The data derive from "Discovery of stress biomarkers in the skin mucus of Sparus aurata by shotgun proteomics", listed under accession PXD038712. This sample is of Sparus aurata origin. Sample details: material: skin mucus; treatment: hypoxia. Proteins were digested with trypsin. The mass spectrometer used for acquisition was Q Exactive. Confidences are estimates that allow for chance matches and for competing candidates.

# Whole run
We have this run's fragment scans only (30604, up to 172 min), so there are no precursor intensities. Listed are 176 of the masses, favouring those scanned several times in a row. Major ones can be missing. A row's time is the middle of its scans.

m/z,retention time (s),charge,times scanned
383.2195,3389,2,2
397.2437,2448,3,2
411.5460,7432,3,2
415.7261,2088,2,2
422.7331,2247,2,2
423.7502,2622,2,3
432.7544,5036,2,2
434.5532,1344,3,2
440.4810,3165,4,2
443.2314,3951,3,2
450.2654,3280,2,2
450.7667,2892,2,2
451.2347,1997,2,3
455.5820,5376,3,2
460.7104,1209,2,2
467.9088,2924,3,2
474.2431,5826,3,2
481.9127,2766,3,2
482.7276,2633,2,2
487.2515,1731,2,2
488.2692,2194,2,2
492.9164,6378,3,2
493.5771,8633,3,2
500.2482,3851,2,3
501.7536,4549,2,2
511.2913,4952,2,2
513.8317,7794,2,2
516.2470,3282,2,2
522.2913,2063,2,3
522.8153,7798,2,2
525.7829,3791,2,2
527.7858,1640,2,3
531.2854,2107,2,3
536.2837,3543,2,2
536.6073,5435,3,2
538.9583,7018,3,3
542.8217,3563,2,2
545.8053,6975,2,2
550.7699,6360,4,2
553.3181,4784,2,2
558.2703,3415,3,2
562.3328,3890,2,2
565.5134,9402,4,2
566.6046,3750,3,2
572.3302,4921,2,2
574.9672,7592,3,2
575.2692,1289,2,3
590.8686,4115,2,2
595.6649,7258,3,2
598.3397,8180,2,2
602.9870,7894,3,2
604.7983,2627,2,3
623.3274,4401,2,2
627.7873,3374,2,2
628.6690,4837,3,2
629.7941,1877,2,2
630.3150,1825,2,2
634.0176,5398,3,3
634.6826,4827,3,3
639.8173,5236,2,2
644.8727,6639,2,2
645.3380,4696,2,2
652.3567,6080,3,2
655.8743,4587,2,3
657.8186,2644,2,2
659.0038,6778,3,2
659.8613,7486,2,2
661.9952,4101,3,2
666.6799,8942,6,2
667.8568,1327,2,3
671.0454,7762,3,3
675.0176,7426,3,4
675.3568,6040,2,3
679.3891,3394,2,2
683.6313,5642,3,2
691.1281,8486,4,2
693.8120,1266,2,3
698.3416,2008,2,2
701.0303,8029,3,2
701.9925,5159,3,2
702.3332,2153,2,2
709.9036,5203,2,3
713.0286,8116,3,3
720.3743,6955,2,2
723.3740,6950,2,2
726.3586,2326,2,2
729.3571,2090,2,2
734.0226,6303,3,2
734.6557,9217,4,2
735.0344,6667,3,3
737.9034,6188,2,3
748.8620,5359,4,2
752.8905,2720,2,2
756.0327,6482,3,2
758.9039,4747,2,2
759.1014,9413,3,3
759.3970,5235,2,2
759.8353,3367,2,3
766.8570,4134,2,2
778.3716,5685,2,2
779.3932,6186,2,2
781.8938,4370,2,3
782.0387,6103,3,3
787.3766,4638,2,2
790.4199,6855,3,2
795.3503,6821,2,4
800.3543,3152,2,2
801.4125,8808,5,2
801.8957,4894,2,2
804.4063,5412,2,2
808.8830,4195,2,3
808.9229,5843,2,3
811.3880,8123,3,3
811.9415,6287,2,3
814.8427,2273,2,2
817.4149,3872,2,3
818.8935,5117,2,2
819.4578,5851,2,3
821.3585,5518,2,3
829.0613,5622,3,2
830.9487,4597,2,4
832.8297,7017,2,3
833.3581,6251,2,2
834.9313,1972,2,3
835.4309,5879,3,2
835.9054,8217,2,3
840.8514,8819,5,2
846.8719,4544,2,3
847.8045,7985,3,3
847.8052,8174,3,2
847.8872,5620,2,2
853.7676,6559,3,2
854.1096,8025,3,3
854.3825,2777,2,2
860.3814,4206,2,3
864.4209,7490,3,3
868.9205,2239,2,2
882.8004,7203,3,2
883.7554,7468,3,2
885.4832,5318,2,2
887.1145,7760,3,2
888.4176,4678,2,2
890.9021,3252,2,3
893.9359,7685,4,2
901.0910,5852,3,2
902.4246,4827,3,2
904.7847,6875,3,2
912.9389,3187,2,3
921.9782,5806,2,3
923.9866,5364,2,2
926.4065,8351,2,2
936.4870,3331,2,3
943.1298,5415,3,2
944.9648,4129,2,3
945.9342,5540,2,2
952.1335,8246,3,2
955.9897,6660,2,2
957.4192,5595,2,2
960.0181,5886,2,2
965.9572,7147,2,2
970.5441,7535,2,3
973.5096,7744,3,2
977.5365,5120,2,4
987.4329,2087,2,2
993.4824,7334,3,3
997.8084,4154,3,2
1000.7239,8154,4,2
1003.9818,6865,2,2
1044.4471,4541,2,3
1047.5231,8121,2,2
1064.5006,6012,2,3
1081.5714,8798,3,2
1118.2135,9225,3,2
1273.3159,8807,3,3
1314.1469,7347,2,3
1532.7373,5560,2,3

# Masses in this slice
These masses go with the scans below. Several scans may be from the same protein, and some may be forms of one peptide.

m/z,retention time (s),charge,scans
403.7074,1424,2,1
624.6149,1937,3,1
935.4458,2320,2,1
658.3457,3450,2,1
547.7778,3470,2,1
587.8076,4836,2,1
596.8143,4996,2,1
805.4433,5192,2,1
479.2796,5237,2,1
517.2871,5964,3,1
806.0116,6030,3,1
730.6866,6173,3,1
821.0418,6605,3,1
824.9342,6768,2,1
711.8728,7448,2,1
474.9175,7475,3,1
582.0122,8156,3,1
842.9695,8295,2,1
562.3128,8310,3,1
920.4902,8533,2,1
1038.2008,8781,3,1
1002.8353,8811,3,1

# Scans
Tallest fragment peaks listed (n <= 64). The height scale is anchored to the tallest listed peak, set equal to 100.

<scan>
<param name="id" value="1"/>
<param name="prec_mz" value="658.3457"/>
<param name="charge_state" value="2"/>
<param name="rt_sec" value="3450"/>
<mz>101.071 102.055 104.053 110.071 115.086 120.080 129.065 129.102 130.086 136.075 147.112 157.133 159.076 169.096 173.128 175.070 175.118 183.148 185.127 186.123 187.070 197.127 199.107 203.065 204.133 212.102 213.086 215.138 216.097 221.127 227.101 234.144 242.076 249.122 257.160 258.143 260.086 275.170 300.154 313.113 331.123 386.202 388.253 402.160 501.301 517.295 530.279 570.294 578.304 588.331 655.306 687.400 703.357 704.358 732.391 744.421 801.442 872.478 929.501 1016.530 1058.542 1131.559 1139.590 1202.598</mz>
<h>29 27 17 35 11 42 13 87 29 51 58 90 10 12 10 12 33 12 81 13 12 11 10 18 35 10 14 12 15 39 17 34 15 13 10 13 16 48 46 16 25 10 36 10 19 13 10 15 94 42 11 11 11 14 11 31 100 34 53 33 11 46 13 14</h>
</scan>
First choice: LADSGAGGVAELAGK
Estimated probability: 99%
Fragment ions: 101.071 is int(GA-28) | 102.055 is imm. E | 129.065 is int(GA) | 129.102 is y1-18 | 130.086 is y1-17 | 147.112 is y1 | 157.133 is a2 | 159.076 is int(AD-28) | 175.070 is int(DS-28) | 185.127 is b2 | 186.123 is y2-18 | 187.070 is int(AD) | 203.065 is int(DS) | 204.133 is y2 | 216.097 is int(SGA) | 242.076 is int(DSG-18) | 257.160 is y3-18 | 258.143 is y3-17 | 260.086 is int(DSG) | 275.170 is y3 | 300.154 is b3 | 331.123 is int(ADSG) | 388.253 is y4 | 517.295 is y5 | 588.331 is y6 | 687.400 is y7 | 744.421 is y8 | 801.442 is y9 | 872.478 is y10 | 929.501 is y11 | 1016.530 is y12 | 1131.559 is y13 | 1202.598 is y14

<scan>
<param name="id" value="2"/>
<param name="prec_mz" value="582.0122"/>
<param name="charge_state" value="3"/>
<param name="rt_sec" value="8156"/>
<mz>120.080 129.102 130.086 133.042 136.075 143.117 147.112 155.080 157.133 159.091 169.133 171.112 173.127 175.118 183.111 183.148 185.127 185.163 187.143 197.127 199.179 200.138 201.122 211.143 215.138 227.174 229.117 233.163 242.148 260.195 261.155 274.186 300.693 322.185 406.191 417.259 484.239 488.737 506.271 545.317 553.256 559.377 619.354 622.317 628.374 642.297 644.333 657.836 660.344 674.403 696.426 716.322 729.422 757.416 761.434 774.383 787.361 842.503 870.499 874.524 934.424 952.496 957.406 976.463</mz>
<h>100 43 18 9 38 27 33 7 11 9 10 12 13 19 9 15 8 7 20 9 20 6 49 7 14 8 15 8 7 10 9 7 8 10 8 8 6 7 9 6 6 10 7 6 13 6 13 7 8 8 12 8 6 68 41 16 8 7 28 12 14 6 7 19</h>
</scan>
First choice: ISRGTIEILSDVSLIK
Estimated probability: 99%
Fragment ions: 129.102 is y1-18 | 130.086 is y1-17 | 147.112 is y1 | 173.127 is a2 | 183.111 is b2-18 | 187.143 is y3^2 | 201.122 is b2 | 260.195 is y2 | 559.377 is y5 | 628.374 is b6 | 674.403 is y6 | 729.422 is a7 | 757.416 is b7 | 761.434 is y7 | 842.503 is a8 | 870.499 is b8 | 874.524 is y8
Further peaks fit a co-eluting peptide: RFIQDNIFGIC(+57.02)PHMTDDNK (4+), giving 261.155 is y2 | 417.259 is b3 | 545.317 is b4 | 660.344 is b5 | 774.383 is b6 | 957.406 is y8

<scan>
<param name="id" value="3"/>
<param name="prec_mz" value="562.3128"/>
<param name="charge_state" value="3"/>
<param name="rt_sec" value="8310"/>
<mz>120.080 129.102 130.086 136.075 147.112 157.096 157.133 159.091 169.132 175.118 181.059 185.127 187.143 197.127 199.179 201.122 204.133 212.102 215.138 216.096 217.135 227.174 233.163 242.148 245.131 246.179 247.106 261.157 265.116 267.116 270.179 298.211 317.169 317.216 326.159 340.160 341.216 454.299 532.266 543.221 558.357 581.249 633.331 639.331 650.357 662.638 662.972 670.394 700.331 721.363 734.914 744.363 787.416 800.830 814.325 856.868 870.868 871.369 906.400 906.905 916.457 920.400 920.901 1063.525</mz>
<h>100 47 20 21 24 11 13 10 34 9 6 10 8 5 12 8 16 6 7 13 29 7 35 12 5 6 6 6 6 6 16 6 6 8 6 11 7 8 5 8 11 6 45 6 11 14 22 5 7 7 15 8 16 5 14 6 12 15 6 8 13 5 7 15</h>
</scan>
First choice: GVLIAIEDLQPNQFK
Estimated probability: 90%
Fragment ions: 120.080 is imm. F | 129.102 is a2 | 130.086 is y1-17 | 147.112 is y1 | 157.096 is b2 | 270.179 is b3 | 298.211 is int(LIA) | 317.169 is y5^2 | 340.160 is int(QPN) | 454.299 is b5 | 633.331 is y5 | 744.363 is y6-17
Further peaks fit a co-eluting peptide: IMYTIFEHTFQVR (3+), giving 175.118 is y1 | 245.131 is b2 | 650.357 is y5 | 787.416 is y6 | 916.457 is y7 | 1063.525 is y8

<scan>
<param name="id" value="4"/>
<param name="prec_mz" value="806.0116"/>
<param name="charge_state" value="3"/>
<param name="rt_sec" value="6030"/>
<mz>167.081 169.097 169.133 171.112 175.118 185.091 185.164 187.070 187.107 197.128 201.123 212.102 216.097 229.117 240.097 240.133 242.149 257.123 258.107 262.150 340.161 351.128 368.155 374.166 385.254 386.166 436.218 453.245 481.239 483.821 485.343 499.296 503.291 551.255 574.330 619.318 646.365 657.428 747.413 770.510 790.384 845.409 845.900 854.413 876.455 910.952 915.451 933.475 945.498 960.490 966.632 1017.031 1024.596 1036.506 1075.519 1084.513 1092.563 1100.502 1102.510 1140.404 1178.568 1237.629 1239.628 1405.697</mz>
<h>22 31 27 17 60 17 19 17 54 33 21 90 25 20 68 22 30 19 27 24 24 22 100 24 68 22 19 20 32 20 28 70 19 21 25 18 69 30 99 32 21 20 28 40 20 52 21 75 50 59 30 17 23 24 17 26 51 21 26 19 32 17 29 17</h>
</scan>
First choice: DVPNPNQEDDDDEGETFNPLR
Estimated probability: 90%
Fragment ions: 175.118 is y1 | 187.107 is a2 | 340.161 is int(PNQ) | 385.254 is y3 | 499.296 is y4 | 551.255 is int(PNPNQ) | 646.365 is y5 | 747.413 is y6 | 876.455 is y7 | 933.475 is y8

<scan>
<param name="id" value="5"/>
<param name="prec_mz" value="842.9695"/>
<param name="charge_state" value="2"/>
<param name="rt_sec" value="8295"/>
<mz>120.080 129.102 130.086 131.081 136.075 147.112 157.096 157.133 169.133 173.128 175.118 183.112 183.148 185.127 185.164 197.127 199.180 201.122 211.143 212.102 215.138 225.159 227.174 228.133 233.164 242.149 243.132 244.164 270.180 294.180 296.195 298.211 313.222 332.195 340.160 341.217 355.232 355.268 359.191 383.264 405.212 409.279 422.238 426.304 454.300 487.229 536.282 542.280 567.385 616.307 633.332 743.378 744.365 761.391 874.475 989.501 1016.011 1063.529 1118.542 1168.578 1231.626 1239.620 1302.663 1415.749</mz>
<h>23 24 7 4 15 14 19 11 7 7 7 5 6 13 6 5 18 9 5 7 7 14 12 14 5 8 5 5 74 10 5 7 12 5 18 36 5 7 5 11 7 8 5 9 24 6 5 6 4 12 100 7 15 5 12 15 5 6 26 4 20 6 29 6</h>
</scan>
Same neutral mass as scan 3, at another charge and at about the same time. Shared peaks include scan 3's b2, b3, b5, y1 and y5.
First choice: GVLIAIEDLQPNQFK
Estimated probability: 99%
Fragment ions: 120.080 is imm. F | 129.102 is a2 | 130.086 is y1-17 | 147.112 is y1 | 157.096 is b2 | 157.133 is int(IA-28) | 185.127 is int(IA) | 199.180 is int(LI-28) | 212.102 is int(PN) | 215.138 is int(IE-28) | 227.174 is int(LI) | 242.149 is int(LQ) | 243.132 is int(IE) | 270.180 is b3 | 294.180 is y2 | 298.211 is int(LIA) | 340.160 is int(QPN) | 355.268 is a4 | 383.264 is b4 | 405.212 is y3-17 | 422.238 is y3 | 426.304 is a5 | 454.300 is b5 | 487.229 is int(PNQF) | 536.282 is y4 | 567.385 is b6 | 616.307 is y5-17 | 633.332 is y5 | 744.365 is y6-17 | 761.391 is y6 | 874.475 is y7 | 989.501 is y8 | 1118.542 is y9 | 1231.626 is y10 | 1302.663 is y11 | 1415.749 is y12

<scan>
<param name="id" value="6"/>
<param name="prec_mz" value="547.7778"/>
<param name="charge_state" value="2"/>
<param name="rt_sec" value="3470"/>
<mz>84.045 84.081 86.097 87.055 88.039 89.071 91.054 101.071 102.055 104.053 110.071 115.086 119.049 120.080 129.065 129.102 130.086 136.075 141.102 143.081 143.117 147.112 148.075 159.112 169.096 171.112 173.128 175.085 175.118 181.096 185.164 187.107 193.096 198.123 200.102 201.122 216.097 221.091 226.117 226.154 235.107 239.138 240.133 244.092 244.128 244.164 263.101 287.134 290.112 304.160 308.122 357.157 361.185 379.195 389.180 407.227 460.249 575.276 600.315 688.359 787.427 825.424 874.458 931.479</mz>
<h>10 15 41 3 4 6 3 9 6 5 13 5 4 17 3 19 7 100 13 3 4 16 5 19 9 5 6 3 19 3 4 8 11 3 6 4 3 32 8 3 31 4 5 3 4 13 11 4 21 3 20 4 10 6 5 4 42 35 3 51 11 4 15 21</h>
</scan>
First choice: YGSVLDGVER
Estimated probability: 99%
Fragment ions: 84.045 is imm. E-18 | 86.097 is imm. L/I | 88.039 is imm. D | 102.055 is imm. E | 136.075 is imm. Y | 159.112 is int(SV-28) | 169.096 is int(SV-18) | 175.118 is y1 | 187.107 is int(SV) | 193.096 is a2 | 221.091 is b2 | 226.117 is int(GSV-18) | 244.128 is int(GSV) | 287.134 is y2-17 | 290.112 is b3-18 | 304.160 is y2 | 308.122 is b3 | 389.180 is b4-18 | 460.249 is y4 | 575.276 is y5 | 688.359 is y6 | 787.427 is y7 | 874.458 is y8 | 931.479 is y9

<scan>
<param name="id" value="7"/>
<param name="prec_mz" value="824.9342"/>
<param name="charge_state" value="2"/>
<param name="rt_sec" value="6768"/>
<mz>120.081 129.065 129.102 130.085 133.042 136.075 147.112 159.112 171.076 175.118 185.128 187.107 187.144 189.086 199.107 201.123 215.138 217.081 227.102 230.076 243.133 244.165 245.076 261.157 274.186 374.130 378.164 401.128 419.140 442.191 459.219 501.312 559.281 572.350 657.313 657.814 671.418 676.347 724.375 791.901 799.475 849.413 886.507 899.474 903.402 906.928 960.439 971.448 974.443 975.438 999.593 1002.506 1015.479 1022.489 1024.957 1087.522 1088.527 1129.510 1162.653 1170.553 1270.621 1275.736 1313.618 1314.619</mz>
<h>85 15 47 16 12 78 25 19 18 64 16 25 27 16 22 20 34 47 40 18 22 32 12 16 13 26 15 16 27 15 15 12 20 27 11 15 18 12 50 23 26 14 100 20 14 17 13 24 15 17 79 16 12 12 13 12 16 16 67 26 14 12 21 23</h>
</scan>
First choice: GSNDLYLSQVAQVVR
Estimated probability: 99%
Fragment ions: 136.075 is imm. Y | 175.118 is y1 | 274.186 is y2 | 374.130 is b4 | 501.312 is y4 | 572.350 is y5 | 671.418 is y6 | 799.475 is y7 | 886.507 is y8 | 960.439 is b9-18 | 999.593 is y9 | 1162.653 is y10 | 1275.736 is y11

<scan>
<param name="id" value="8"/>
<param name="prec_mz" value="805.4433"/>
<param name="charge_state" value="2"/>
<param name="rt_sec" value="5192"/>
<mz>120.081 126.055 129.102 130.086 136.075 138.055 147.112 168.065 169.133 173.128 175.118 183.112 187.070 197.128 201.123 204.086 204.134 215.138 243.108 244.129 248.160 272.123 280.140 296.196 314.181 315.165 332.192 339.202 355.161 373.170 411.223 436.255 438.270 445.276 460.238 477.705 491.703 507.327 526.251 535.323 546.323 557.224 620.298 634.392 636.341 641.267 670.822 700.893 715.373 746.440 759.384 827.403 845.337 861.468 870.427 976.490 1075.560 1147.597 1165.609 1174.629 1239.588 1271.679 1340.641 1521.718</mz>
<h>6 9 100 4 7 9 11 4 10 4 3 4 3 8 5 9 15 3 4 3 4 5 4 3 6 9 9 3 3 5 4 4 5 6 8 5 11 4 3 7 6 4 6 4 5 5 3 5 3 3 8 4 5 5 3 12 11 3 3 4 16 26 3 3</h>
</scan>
First choice: (-17.03)-QVKPVVDDSLTLQGK
Estimated probability: 99%
Fragment ions: 129.102 is y1-18 | 130.086 is y1-17 | 147.112 is y1 | 183.112 is a2 | 204.134 is y2 | 296.196 is int(PVV) | 314.181 is y3-18 | 315.165 is y3-17 | 332.192 is y3 | 339.202 is b3 | 411.223 is int(PVVD) | 436.255 is b4 | 445.276 is y4 | 507.327 is a5 | 526.251 is int(PVVDD) | 535.323 is b5 | 546.323 is y5 | 634.392 is b6 | 636.341 is y12^2 | 746.440 is y7 | 861.468 is y8 | 976.490 is y9 | 1075.560 is y10 | 1147.597 is b11-18 | 1165.609 is b11 | 1174.629 is y11 | 1271.679 is y12

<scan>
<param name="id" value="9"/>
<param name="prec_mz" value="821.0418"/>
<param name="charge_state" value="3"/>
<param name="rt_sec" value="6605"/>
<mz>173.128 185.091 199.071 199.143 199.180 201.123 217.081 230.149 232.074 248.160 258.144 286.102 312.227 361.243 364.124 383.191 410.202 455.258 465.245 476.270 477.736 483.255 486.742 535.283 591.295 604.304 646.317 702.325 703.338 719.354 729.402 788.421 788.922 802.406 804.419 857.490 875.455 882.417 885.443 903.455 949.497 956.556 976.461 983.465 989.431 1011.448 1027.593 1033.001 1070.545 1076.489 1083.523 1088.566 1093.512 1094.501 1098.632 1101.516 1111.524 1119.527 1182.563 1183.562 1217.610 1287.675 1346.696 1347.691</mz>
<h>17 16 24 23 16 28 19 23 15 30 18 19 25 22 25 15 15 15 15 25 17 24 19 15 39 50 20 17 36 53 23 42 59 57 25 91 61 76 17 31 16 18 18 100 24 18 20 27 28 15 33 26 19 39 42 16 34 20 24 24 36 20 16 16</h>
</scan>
First choice: SPGAGLYGVTSEC(+57.02)AQTYQDDLTK
Estimated probability: 99%
Fragment ions: 173.128 is int(VT-28) | 185.091 is b2 | 199.071 is int(SE-18) | 201.123 is int(VT) | 217.081 is int(SE) | 230.149 is y2-18 | 232.074 is int(C(+57.02)A) | 248.160 is y2 | 361.243 is y3 | 455.258 is a6 | 465.245 is b6-18 | 476.270 is y4 | 483.255 is b6 | 591.295 is y5 | 646.317 is b7 | 702.325 is y6-17 | 703.338 is b8 | 719.354 is y6 | 802.406 is b9 | 875.455 is a10 | 882.417 is y7 | 885.443 is b10-18 | 903.455 is b10 | 983.465 is y8 | 1093.512 is y9-18 | 1094.501 is y9-17 | 1101.516 is b12-18 | 1111.524 is y9 | 1119.527 is b12 | 1182.563 is y10 | 1183.562 is y10 isotope
Further peaks fit a co-eluting peptide: SAVSTVAAVPGMGVGLVK (2+), giving 258.144 is b3 | 857.490 is y9 | 956.556 is y10 | 1027.593 is y11 | 1098.632 is y12

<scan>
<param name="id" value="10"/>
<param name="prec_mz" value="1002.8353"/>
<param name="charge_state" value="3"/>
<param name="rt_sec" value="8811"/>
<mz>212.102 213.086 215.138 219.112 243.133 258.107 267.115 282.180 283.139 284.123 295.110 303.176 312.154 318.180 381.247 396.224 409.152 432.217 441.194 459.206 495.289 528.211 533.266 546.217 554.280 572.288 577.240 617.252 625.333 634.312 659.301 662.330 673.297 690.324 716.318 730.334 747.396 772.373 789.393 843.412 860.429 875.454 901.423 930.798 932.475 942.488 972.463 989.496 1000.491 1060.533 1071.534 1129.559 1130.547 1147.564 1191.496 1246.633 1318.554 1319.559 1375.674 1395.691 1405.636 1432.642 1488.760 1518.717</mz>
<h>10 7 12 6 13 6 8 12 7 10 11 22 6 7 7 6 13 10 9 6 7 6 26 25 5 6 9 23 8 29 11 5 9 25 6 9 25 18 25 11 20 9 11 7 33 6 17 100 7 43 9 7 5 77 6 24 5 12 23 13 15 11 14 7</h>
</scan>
First choice: YMNPAIVAPDAFDIIEVSAGGQLTTEQR
Estimated probability: 99%
Fragment ions: 212.102 is int(NP) | 213.086 is int(PD) | 215.138 is int(LT) | 219.112 is int(AF) | 243.133 is int(IE) | 258.107 is int(EQ) | 267.115 is a2 | 282.180 is int(PAI) | 283.139 is int(NPA) | 284.123 is int(APD) | 295.110 is b2 | 303.176 is y2 | 381.247 is int(PAIV) | 396.224 is int(NPAI) | 409.152 is b3 | 432.217 is y3 | 533.266 is y4 | 546.217 is int(PDAFD) | 577.240 is b5 | 634.312 is y5 | 659.301 is int(PDAFDI) | 662.330 is a6 | 673.297 is b6-17 | 690.324 is b6 | 747.396 is y6 | 772.373 is b7-17 | 789.393 is b7 | 860.429 is b8 | 875.454 is y7 | 932.475 is y8 | 972.463 is y9-17 | 989.496 is y9 | 1060.533 is y10 | 1129.559 is y11-18 | 1130.547 is y11-17 | 1147.564 is y11 | 1246.633 is y12 | 1375.674 is y13 | 1405.636 is b13 | 1488.760 is y14 | 1518.717 is b14

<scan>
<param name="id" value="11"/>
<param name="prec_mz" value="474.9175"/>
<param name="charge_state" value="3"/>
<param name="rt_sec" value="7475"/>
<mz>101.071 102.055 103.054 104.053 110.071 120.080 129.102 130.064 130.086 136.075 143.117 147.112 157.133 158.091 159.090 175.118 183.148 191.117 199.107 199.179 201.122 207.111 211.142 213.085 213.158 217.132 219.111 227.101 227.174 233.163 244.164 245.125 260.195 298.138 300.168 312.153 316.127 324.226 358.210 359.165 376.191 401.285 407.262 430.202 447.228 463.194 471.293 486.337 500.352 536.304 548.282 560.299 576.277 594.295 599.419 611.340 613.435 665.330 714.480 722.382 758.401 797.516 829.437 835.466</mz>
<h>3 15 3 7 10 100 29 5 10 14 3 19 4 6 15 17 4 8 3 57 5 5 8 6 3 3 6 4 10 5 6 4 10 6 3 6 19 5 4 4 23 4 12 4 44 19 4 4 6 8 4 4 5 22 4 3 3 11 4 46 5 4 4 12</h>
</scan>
First choice: FPLLSAEAFANSR
Estimated probability: 99%
Fragment ions: 102.055 is imm. E | 120.080 is imm. F | 158.091 is y1-17 | 175.118 is y1 | 217.132 is a2 | 245.125 is b2 | 324.226 is int(PLL) | 358.210 is b3 | 359.165 is y3-17 | 376.191 is y3 | 430.202 is y4-17 | 447.228 is y4 | 471.293 is b4 | 594.295 is y5 | 665.330 is y6 | 758.401 is b7 | 829.437 is b8

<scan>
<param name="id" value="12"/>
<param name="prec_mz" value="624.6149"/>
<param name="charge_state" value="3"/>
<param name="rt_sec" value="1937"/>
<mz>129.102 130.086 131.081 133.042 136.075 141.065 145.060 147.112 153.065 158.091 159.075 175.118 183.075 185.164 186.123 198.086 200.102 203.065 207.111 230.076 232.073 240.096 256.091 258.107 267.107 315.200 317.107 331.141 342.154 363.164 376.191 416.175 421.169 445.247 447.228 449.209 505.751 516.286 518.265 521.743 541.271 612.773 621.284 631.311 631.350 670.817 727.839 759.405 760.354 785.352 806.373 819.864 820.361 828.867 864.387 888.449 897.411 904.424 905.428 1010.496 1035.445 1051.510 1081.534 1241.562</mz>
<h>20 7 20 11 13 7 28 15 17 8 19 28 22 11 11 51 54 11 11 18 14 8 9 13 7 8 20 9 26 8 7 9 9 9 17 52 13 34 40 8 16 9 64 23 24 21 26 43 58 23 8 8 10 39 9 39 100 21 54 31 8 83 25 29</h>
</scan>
First choice: GSASDNVC(+57.02)AIHEDAAQAR
Estimated probability: 99%
Fragment ions: 131.081 is int(SA-28) | 133.042 is imm. C(cam) | 141.065 is int(SA-18) | 145.060 is b2 | 158.091 is y1-17 | 159.075 is int(SA) | 175.118 is y1 | 198.086 is b3-18 | 200.102 is int(AQ) | 203.065 is int(SD) | 230.076 is int(DN) | 232.073 is int(C(+57.02)A) | 258.107 is int(DAA) | 267.107 is int(HE) | 317.107 is int(SDN) | 331.141 is int(VC(+57.02)A) | 416.175 is int(SDNV) | 445.247 is y4 | 449.209 is y8^2 | 505.751 is y9^2 | 516.286 is y5 | 541.271 is y10^2 | 612.773 is y11-17^2 | 621.284 is y11^2 | 631.311 is y6 | 670.817 is y12^2 | 727.839 is y13^2 | 760.354 is y7 | 785.352 is y14^2 | 819.864 is y15-18^2 | 820.361 is y15-17^2 | 828.867 is y15^2 | 864.387 is y16^2 | 897.411 is y8 | 1010.496 is y9 | 1081.534 is y10 | 1241.562 is y11

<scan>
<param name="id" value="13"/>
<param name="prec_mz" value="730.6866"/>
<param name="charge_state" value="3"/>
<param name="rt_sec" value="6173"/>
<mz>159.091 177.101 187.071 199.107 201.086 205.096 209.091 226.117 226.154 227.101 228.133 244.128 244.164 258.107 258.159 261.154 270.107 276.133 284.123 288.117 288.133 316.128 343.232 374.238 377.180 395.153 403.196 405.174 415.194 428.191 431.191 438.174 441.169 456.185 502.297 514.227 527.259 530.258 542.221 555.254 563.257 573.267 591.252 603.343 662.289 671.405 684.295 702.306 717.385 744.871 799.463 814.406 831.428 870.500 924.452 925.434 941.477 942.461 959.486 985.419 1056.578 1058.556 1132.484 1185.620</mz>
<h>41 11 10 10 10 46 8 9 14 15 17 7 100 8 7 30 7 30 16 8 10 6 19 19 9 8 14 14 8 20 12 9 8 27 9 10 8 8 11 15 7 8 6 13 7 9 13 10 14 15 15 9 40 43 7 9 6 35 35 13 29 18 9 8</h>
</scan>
First choice: EGTWVEPEGFVQNNTQLNK
Estimated probability: 99%
Fragment ions: 159.091 is imm. W | 177.101 is int(GF-28) | 187.071 is b2 | 199.107 is int(EP-28) | 205.096 is int(GF) | 209.091 is int(EP-18) | 227.101 is int(EP) | 228.133 is int(VQ) | 244.128 is y2-17 | 261.154 is y2 | 270.107 is b3-18 | 284.123 is int(PEG) | 288.117 is b3 | 288.133 is int(TW) | 374.238 is y3 | 415.194 is int(WVE) | 431.191 is int(PEGF) | 456.185 is b4-18 | 502.297 is y4 | 530.258 is int(PEGFV) | 555.254 is b5-18 | 573.267 is b5 | 603.343 is y5 | 684.295 is b6-18 | 702.306 is b6 | 717.385 is y6 | 744.871 is y13^2 | 814.406 is y7-17 | 831.428 is y7 | 941.477 is y8-18 | 942.461 is y8-17 | 959.486 is y8 | 985.419 is b9 | 1058.556 is y9 | 1132.484 is b10

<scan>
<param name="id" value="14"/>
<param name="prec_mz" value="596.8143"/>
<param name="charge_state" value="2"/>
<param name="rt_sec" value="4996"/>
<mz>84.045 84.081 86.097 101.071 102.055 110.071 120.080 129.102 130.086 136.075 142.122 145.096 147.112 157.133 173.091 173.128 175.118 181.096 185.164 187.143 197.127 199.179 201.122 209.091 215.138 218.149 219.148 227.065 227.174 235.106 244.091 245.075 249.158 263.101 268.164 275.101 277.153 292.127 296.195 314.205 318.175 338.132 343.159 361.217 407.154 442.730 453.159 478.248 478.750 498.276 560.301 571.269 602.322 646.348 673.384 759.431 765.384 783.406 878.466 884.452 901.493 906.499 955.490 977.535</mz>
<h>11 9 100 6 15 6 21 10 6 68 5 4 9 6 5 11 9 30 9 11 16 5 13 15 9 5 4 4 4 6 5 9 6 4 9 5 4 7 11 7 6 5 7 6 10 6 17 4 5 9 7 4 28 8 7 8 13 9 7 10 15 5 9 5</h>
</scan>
First choice: YQDLINDIAK
Estimated probability: 99%
Fragment ions: 84.045 is imm. Q-17 | 84.081 is imm. K-17 | 86.097 is imm. L/I | 101.071 is imm. Q | 129.102 is y1-18 | 130.086 is y1-17 | 136.075 is imm. Y | 147.112 is y1 | 201.122 is y2-17 | 218.149 is y2 | 275.101 is b2-17 | 292.127 is b2 | 314.205 is y3-17 | 343.159 is int(IND) | 407.154 is b3 | 560.301 is y5 | 673.384 is y6 | 901.493 is y8

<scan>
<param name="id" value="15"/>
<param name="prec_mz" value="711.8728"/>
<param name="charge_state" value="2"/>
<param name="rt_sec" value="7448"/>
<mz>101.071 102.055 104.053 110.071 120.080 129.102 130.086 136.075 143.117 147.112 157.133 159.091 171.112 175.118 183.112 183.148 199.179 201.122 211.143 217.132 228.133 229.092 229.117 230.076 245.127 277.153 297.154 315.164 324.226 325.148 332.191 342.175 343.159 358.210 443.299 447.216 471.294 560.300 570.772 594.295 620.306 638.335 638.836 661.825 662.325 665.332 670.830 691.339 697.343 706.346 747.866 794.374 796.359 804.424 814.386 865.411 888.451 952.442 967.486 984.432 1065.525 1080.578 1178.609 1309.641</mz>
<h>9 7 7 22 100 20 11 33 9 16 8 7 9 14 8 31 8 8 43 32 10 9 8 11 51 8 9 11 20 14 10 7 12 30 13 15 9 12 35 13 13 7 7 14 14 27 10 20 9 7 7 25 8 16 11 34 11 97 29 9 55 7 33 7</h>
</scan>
Same neutral mass as scan 11, at another charge and at about the same time. Shared peaks include that scan's b2, b3, b4, y1, y5 and y6.
First choice: FPLLSAEAFANSR
Estimated probability: 99%
Fragment ions: 102.055 is imm. E | 120.080 is imm. F | 175.118 is y1 | 183.112 is int(LS-18) | 183.148 is int(PL-28) | 201.122 is int(LS) | 211.143 is int(PL) | 217.132 is a2 | 245.127 is b2 | 324.226 is int(PLL) | 358.210 is b3 | 443.299 is a4 | 471.294 is b4 | 594.295 is y5 | 638.335 is y12^2 | 638.836 is y12^2 isotope | 665.332 is y6 | 794.374 is y7 | 865.411 is y8 | 952.442 is y9 | 1065.525 is y10 | 1178.609 is y11

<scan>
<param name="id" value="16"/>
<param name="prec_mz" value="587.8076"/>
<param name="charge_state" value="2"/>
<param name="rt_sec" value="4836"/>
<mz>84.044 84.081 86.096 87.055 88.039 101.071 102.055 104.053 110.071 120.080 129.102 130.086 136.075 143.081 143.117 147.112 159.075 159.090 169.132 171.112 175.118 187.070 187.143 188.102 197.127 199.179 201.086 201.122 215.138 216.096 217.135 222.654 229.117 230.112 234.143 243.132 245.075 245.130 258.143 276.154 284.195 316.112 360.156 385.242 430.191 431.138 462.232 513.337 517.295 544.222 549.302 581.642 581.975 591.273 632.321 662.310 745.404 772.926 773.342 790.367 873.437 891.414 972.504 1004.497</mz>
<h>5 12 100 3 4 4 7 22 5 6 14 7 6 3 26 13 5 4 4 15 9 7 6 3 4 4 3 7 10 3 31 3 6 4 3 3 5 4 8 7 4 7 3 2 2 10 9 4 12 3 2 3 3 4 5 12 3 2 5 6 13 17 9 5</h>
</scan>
First choice: GLLTQAEWEK
Estimated probability: 99%
Fragment ions: 84.044 is imm. E-18 | 84.081 is imm. K-17 | 86.096 is imm. L/I | 101.071 is imm. Q | 102.055 is imm. E | 129.102 is y1-18 | 130.086 is y1-17 | 143.117 is a2 | 147.112 is y1 | 159.090 is imm. W | 171.112 is b2 | 187.143 is int(LT-28) | 197.127 is int(LT-18) | 201.086 is int(AE) | 215.138 is int(LT) | 230.112 is int(TQ) | 258.143 is y2-18 | 276.154 is y2 | 284.195 is b3 | 385.242 is b4 | 430.191 is int(TQAE) | 462.232 is y3 | 591.273 is y4 | 662.310 is y5 | 773.342 is y6-17 | 790.367 is y6 | 891.414 is y7 | 1004.497 is y8

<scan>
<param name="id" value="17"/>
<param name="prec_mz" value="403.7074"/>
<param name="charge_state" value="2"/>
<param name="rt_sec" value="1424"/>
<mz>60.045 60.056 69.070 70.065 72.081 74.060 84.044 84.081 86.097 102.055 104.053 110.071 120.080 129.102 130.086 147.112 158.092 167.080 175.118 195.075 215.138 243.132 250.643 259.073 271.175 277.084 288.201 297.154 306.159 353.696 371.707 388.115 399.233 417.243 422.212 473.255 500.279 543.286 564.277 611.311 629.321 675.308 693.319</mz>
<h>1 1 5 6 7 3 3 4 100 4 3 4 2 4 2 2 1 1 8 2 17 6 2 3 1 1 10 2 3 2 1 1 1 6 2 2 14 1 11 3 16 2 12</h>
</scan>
First choice: ELM(+15.99)GGVGK
Estimated probability: 85%
Fragment ions: 72.081 is imm. V | 84.044 is imm. E-18 | 84.081 is imm. K-17 | 86.097 is imm. L/I | 102.055 is a1 | 104.053 is imm. M | 129.102 is y1-18 | 130.086 is y1-17 | 147.112 is y1 | 215.138 is a2 | 243.132 is b2 | 371.707 is parent-64^2 | 417.243 is y5 | 500.279 is y6-64 | 564.277 is y6

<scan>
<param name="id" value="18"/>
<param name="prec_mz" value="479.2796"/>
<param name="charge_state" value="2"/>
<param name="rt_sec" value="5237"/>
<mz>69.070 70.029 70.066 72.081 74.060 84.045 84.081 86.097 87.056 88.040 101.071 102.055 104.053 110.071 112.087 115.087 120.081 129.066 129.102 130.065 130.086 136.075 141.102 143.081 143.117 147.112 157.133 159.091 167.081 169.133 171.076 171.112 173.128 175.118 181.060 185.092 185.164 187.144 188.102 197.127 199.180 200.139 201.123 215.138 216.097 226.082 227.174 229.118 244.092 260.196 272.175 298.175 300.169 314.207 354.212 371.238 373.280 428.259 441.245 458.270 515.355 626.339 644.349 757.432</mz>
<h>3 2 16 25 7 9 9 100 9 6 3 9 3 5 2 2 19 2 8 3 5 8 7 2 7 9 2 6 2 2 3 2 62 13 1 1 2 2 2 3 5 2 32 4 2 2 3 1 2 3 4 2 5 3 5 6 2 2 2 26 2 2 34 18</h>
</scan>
First choice: SIIWSPVR
Estimated probability: 99%
Fragment ions: 70.066 is imm. P | 72.081 is imm. V | 86.097 is imm. L/I | 112.087 is imm. R-17 | 159.091 is imm. W | 167.081 is int(SP-18) | 169.133 is int(PV-28) | 173.128 is a2 | 175.118 is y1 | 185.092 is int(SP) | 197.127 is int(PV) | 199.180 is int(II-28) | 201.123 is b2 | 227.174 is int(II) | 272.175 is int(IW-28) | 300.169 is int(IW) | 314.207 is b3 | 354.212 is y3-17 | 371.238 is y3 | 441.245 is y4-17 | 458.270 is y4 | 626.339 is y5-18 | 644.349 is y5 | 757.432 is y6

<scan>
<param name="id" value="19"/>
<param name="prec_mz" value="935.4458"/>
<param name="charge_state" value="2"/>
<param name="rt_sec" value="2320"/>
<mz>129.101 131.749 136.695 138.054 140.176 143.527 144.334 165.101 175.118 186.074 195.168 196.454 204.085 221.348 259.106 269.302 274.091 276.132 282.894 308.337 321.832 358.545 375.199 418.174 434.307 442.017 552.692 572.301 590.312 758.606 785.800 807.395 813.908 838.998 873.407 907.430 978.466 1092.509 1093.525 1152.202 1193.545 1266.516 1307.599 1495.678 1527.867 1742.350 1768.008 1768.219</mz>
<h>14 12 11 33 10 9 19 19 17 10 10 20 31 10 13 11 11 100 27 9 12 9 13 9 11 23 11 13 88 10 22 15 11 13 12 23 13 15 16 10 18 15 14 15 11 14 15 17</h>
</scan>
First choice: FQVSTNTNATSEPTTGSK
Estimated probability: 90%
Fragment ions: 129.101 is y1-18 | 259.106 is b2-17 | 276.132 is b2 | 375.199 is b3 | 572.301 is y6-18 | 590.312 is y6 | 907.430 is y9 | 978.466 is y10 | 1092.509 is y11 | 1193.545 is y12 | 1307.599 is y13 | 1495.678 is y15

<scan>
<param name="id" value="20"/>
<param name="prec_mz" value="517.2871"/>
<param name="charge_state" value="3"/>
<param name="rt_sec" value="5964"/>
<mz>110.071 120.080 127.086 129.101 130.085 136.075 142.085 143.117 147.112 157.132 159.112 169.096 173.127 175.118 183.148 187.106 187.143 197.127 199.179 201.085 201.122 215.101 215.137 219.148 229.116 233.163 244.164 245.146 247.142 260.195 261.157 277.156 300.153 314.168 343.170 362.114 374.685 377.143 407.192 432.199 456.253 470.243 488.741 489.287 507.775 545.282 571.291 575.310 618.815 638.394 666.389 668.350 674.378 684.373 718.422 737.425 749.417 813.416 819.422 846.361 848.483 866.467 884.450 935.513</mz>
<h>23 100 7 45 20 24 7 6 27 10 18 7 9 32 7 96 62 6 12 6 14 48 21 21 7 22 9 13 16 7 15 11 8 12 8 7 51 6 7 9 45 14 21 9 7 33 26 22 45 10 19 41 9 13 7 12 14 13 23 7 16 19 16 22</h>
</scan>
First choice: RGELPIAELTGHTR
Estimated probability: 99%
Fragment ions: 110.071 is imm. H | 175.118 is y1 | 277.156 is b5^2 | 343.170 is b3 | 456.253 is b4 | 470.243 is y4 | 571.291 is y5 | 638.394 is a6 | 666.389 is b6 | 684.373 is y6 | 737.425 is b7 | 813.416 is y7 | 866.467 is b8 | 884.450 is y8

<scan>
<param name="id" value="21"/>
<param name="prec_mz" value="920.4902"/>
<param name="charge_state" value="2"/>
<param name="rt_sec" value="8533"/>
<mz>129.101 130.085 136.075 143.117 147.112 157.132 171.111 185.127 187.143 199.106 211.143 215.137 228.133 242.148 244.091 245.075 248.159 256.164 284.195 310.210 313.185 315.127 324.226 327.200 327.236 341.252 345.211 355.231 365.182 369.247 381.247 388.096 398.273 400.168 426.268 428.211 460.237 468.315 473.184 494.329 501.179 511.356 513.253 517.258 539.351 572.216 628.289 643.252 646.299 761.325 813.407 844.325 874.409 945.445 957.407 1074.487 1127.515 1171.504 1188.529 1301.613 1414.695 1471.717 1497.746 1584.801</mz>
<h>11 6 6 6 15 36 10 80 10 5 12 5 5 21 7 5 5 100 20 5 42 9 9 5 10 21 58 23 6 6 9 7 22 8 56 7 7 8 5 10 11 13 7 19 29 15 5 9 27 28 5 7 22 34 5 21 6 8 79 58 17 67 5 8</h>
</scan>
First choice: IAAIGLINEALDEGDPTK
Estimated probability: 99%
Fragment ions: 129.101 is y1-18 | 130.085 is y1-17 | 143.117 is int(IG-28) | 147.112 is y1 | 157.132 is a2 | 171.111 is int(IG) | 185.127 is b2 | 199.106 is int(PT) | 228.133 is int(IN) | 242.148 is int(AIG) | 244.091 is int(NE) | 245.075 is int(DE) | 248.159 is y2 | 256.164 is b3 | 284.195 is int(IGL) | 313.185 is int(AAIG) | 315.127 is int(NEA) | 327.200 is y3-18 | 341.252 is a4 | 345.211 is y3 | 355.231 is int(AIGL) | 369.247 is b4 | 398.273 is a5 | 426.268 is b5 | 428.211 is int(INEA) | 460.237 is y4 | 511.356 is a6 | 517.258 is y5 | 539.351 is b6 | 628.289 is y6-18 | 646.299 is y6 | 761.325 is y7 | 874.409 is y8 | 945.445 is y9 | 1074.487 is y10 | 1171.504 is y11-17 | 1188.529 is y11 | 1301.613 is y12 | 1414.695 is y13 | 1471.717 is y14 | 1584.801 is y15

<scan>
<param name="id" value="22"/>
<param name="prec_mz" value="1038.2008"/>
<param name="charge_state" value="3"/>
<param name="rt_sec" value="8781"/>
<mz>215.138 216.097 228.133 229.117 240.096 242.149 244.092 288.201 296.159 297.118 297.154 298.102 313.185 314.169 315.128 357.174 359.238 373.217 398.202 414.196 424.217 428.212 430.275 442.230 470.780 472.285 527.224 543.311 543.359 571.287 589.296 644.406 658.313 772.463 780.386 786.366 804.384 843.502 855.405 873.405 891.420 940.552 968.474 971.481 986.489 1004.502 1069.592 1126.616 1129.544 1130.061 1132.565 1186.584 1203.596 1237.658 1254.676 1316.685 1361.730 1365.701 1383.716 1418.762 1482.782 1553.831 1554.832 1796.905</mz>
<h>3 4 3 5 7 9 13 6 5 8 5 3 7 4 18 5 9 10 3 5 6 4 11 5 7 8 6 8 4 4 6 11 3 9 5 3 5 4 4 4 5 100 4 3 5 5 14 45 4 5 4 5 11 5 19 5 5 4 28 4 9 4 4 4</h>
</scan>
First choice: EALQFSQSIQAINEAVEQGEPAQTLAALR
Estimated probability: 99%
Fragment ions: 215.138 is int(TL) | 216.097 is int(SQ) | 228.133 is int(IN) | 229.117 is int(VE) | 242.149 is int(LQ) | 244.092 is int(NE) | 288.201 is y2 | 296.159 is b3-18 | 297.118 is int(NEA-18) | 297.154 is int(PAQ) | 313.185 is int(ALQ) | 314.169 is b3 | 315.128 is int(NEA) | 357.174 is int(INE) | 359.238 is y3 | 398.202 is int(PAQT) | 414.196 is int(NEAV) | 424.217 is b4-18 | 428.212 is int(AINE) | 430.275 is y4 | 442.230 is b4 | 470.780 is y9^2 | 543.359 is y5 | 571.287 is b5-18 | 589.296 is b5 | 644.406 is y6 | 658.313 is b6-18 | 772.463 is y7 | 804.384 is b7 | 843.502 is y8 | 873.405 is b8-18 | 891.420 is b8 | 940.552 is y9 | 986.489 is b9-18 | 1004.502 is b9 | 1069.592 is y10 | 1126.616 is y11 | 1132.565 is b10 | 1203.596 is b11 | 1237.658 is y12-17 | 1254.676 is y12 | 1316.685 is b12 | 1365.701 is y13-18 | 1383.716 is y13 | 1482.782 is y14 | 1553.831 is y15 | 1554.832 is y15 isotope | 1796.905 is y17

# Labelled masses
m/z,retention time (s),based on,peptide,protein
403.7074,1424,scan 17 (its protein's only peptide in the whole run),ELM(+15.99)GGVGK,ROMO1 (rests on one peptide)
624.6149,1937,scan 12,GSASDNVC(+57.02)AIHEDAAQAR,Cystatin-C-like (A0A671YRD3)
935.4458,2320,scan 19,FQVSTNTNATSEPTTGSK,non-specific serine/threonine protein kinase (A0A671Y7C9)
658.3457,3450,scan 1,LADSGAGGVAELAGK,si:dkey-40c11.2
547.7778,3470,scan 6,YGSVLDGVER,IQGAP1
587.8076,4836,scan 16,GLLTQAEWEK,FASN
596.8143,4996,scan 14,YQDLINDIAK,IQGAP1
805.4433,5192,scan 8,(-17.03)-QVKPVVDDSLTLQGK,IQGAP1
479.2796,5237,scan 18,SIIWSPVR,Uncharacterized protein (A0ACD6B6X9)
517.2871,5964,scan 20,RGELPIAELTGHTR,WDR26
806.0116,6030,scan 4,DVPNPNQEDDDDEGETFNPLR,NCBP1
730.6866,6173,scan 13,EGTWVEPEGFVQNNTQLNK,IQGAP1
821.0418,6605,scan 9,SPGAGLYGVTSEC(+57.02)AQTYQDDLTK,IQGAP1
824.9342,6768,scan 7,GSNDLYLSQVAQVVR,Cystatin-C-like (A0A671YRD3)
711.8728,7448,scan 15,FPLLSAEAFANSR,FASN
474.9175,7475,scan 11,FPLLSAEAFANSR,FASN
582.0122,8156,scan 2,ISRGTIEILSDVSLIK,RPLP0
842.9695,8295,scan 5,GVLIAIEDLQPNQFK,IQGAP1
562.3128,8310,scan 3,GVLIAIEDLQPNQFK,IQGAP1
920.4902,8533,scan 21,IAAIGLINEALDEGDPTK,IQGAP1
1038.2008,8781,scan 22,EALQFSQSIQAINEAVEQGEPAQTLAALR,IQGAP1
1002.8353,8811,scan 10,YMNPAIVAPDAFDIIEVSAGGQLTTEQR,IQGAP1

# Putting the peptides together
- Scans 3, 5, 6, 8, 9, 10, 13, 14, 21 and 22: 9 peptides of IQ motif containing GTPase activating protein 1 (IQGAP1, A0A671W1W4). These scans cover residues 14-23, 536-553, 616-667, 701-719, 1192-1219, 1437-1451, 1474-1483 and 1568-1582 of its 1653 residues.
- Scans 7 and 12: 2 peptides of Cystatin-C-like (LOC115596309, A0A671YRD3). These scans cover residues 48-62 and 87-104 of its 129 residues.
- Scans 11, 15 and 16: 2 peptides of Fatty acid synthase (FASN, A0A671VHI1). These scans cover residues 1383-1392 and 1721-1733 of its 2513 residues.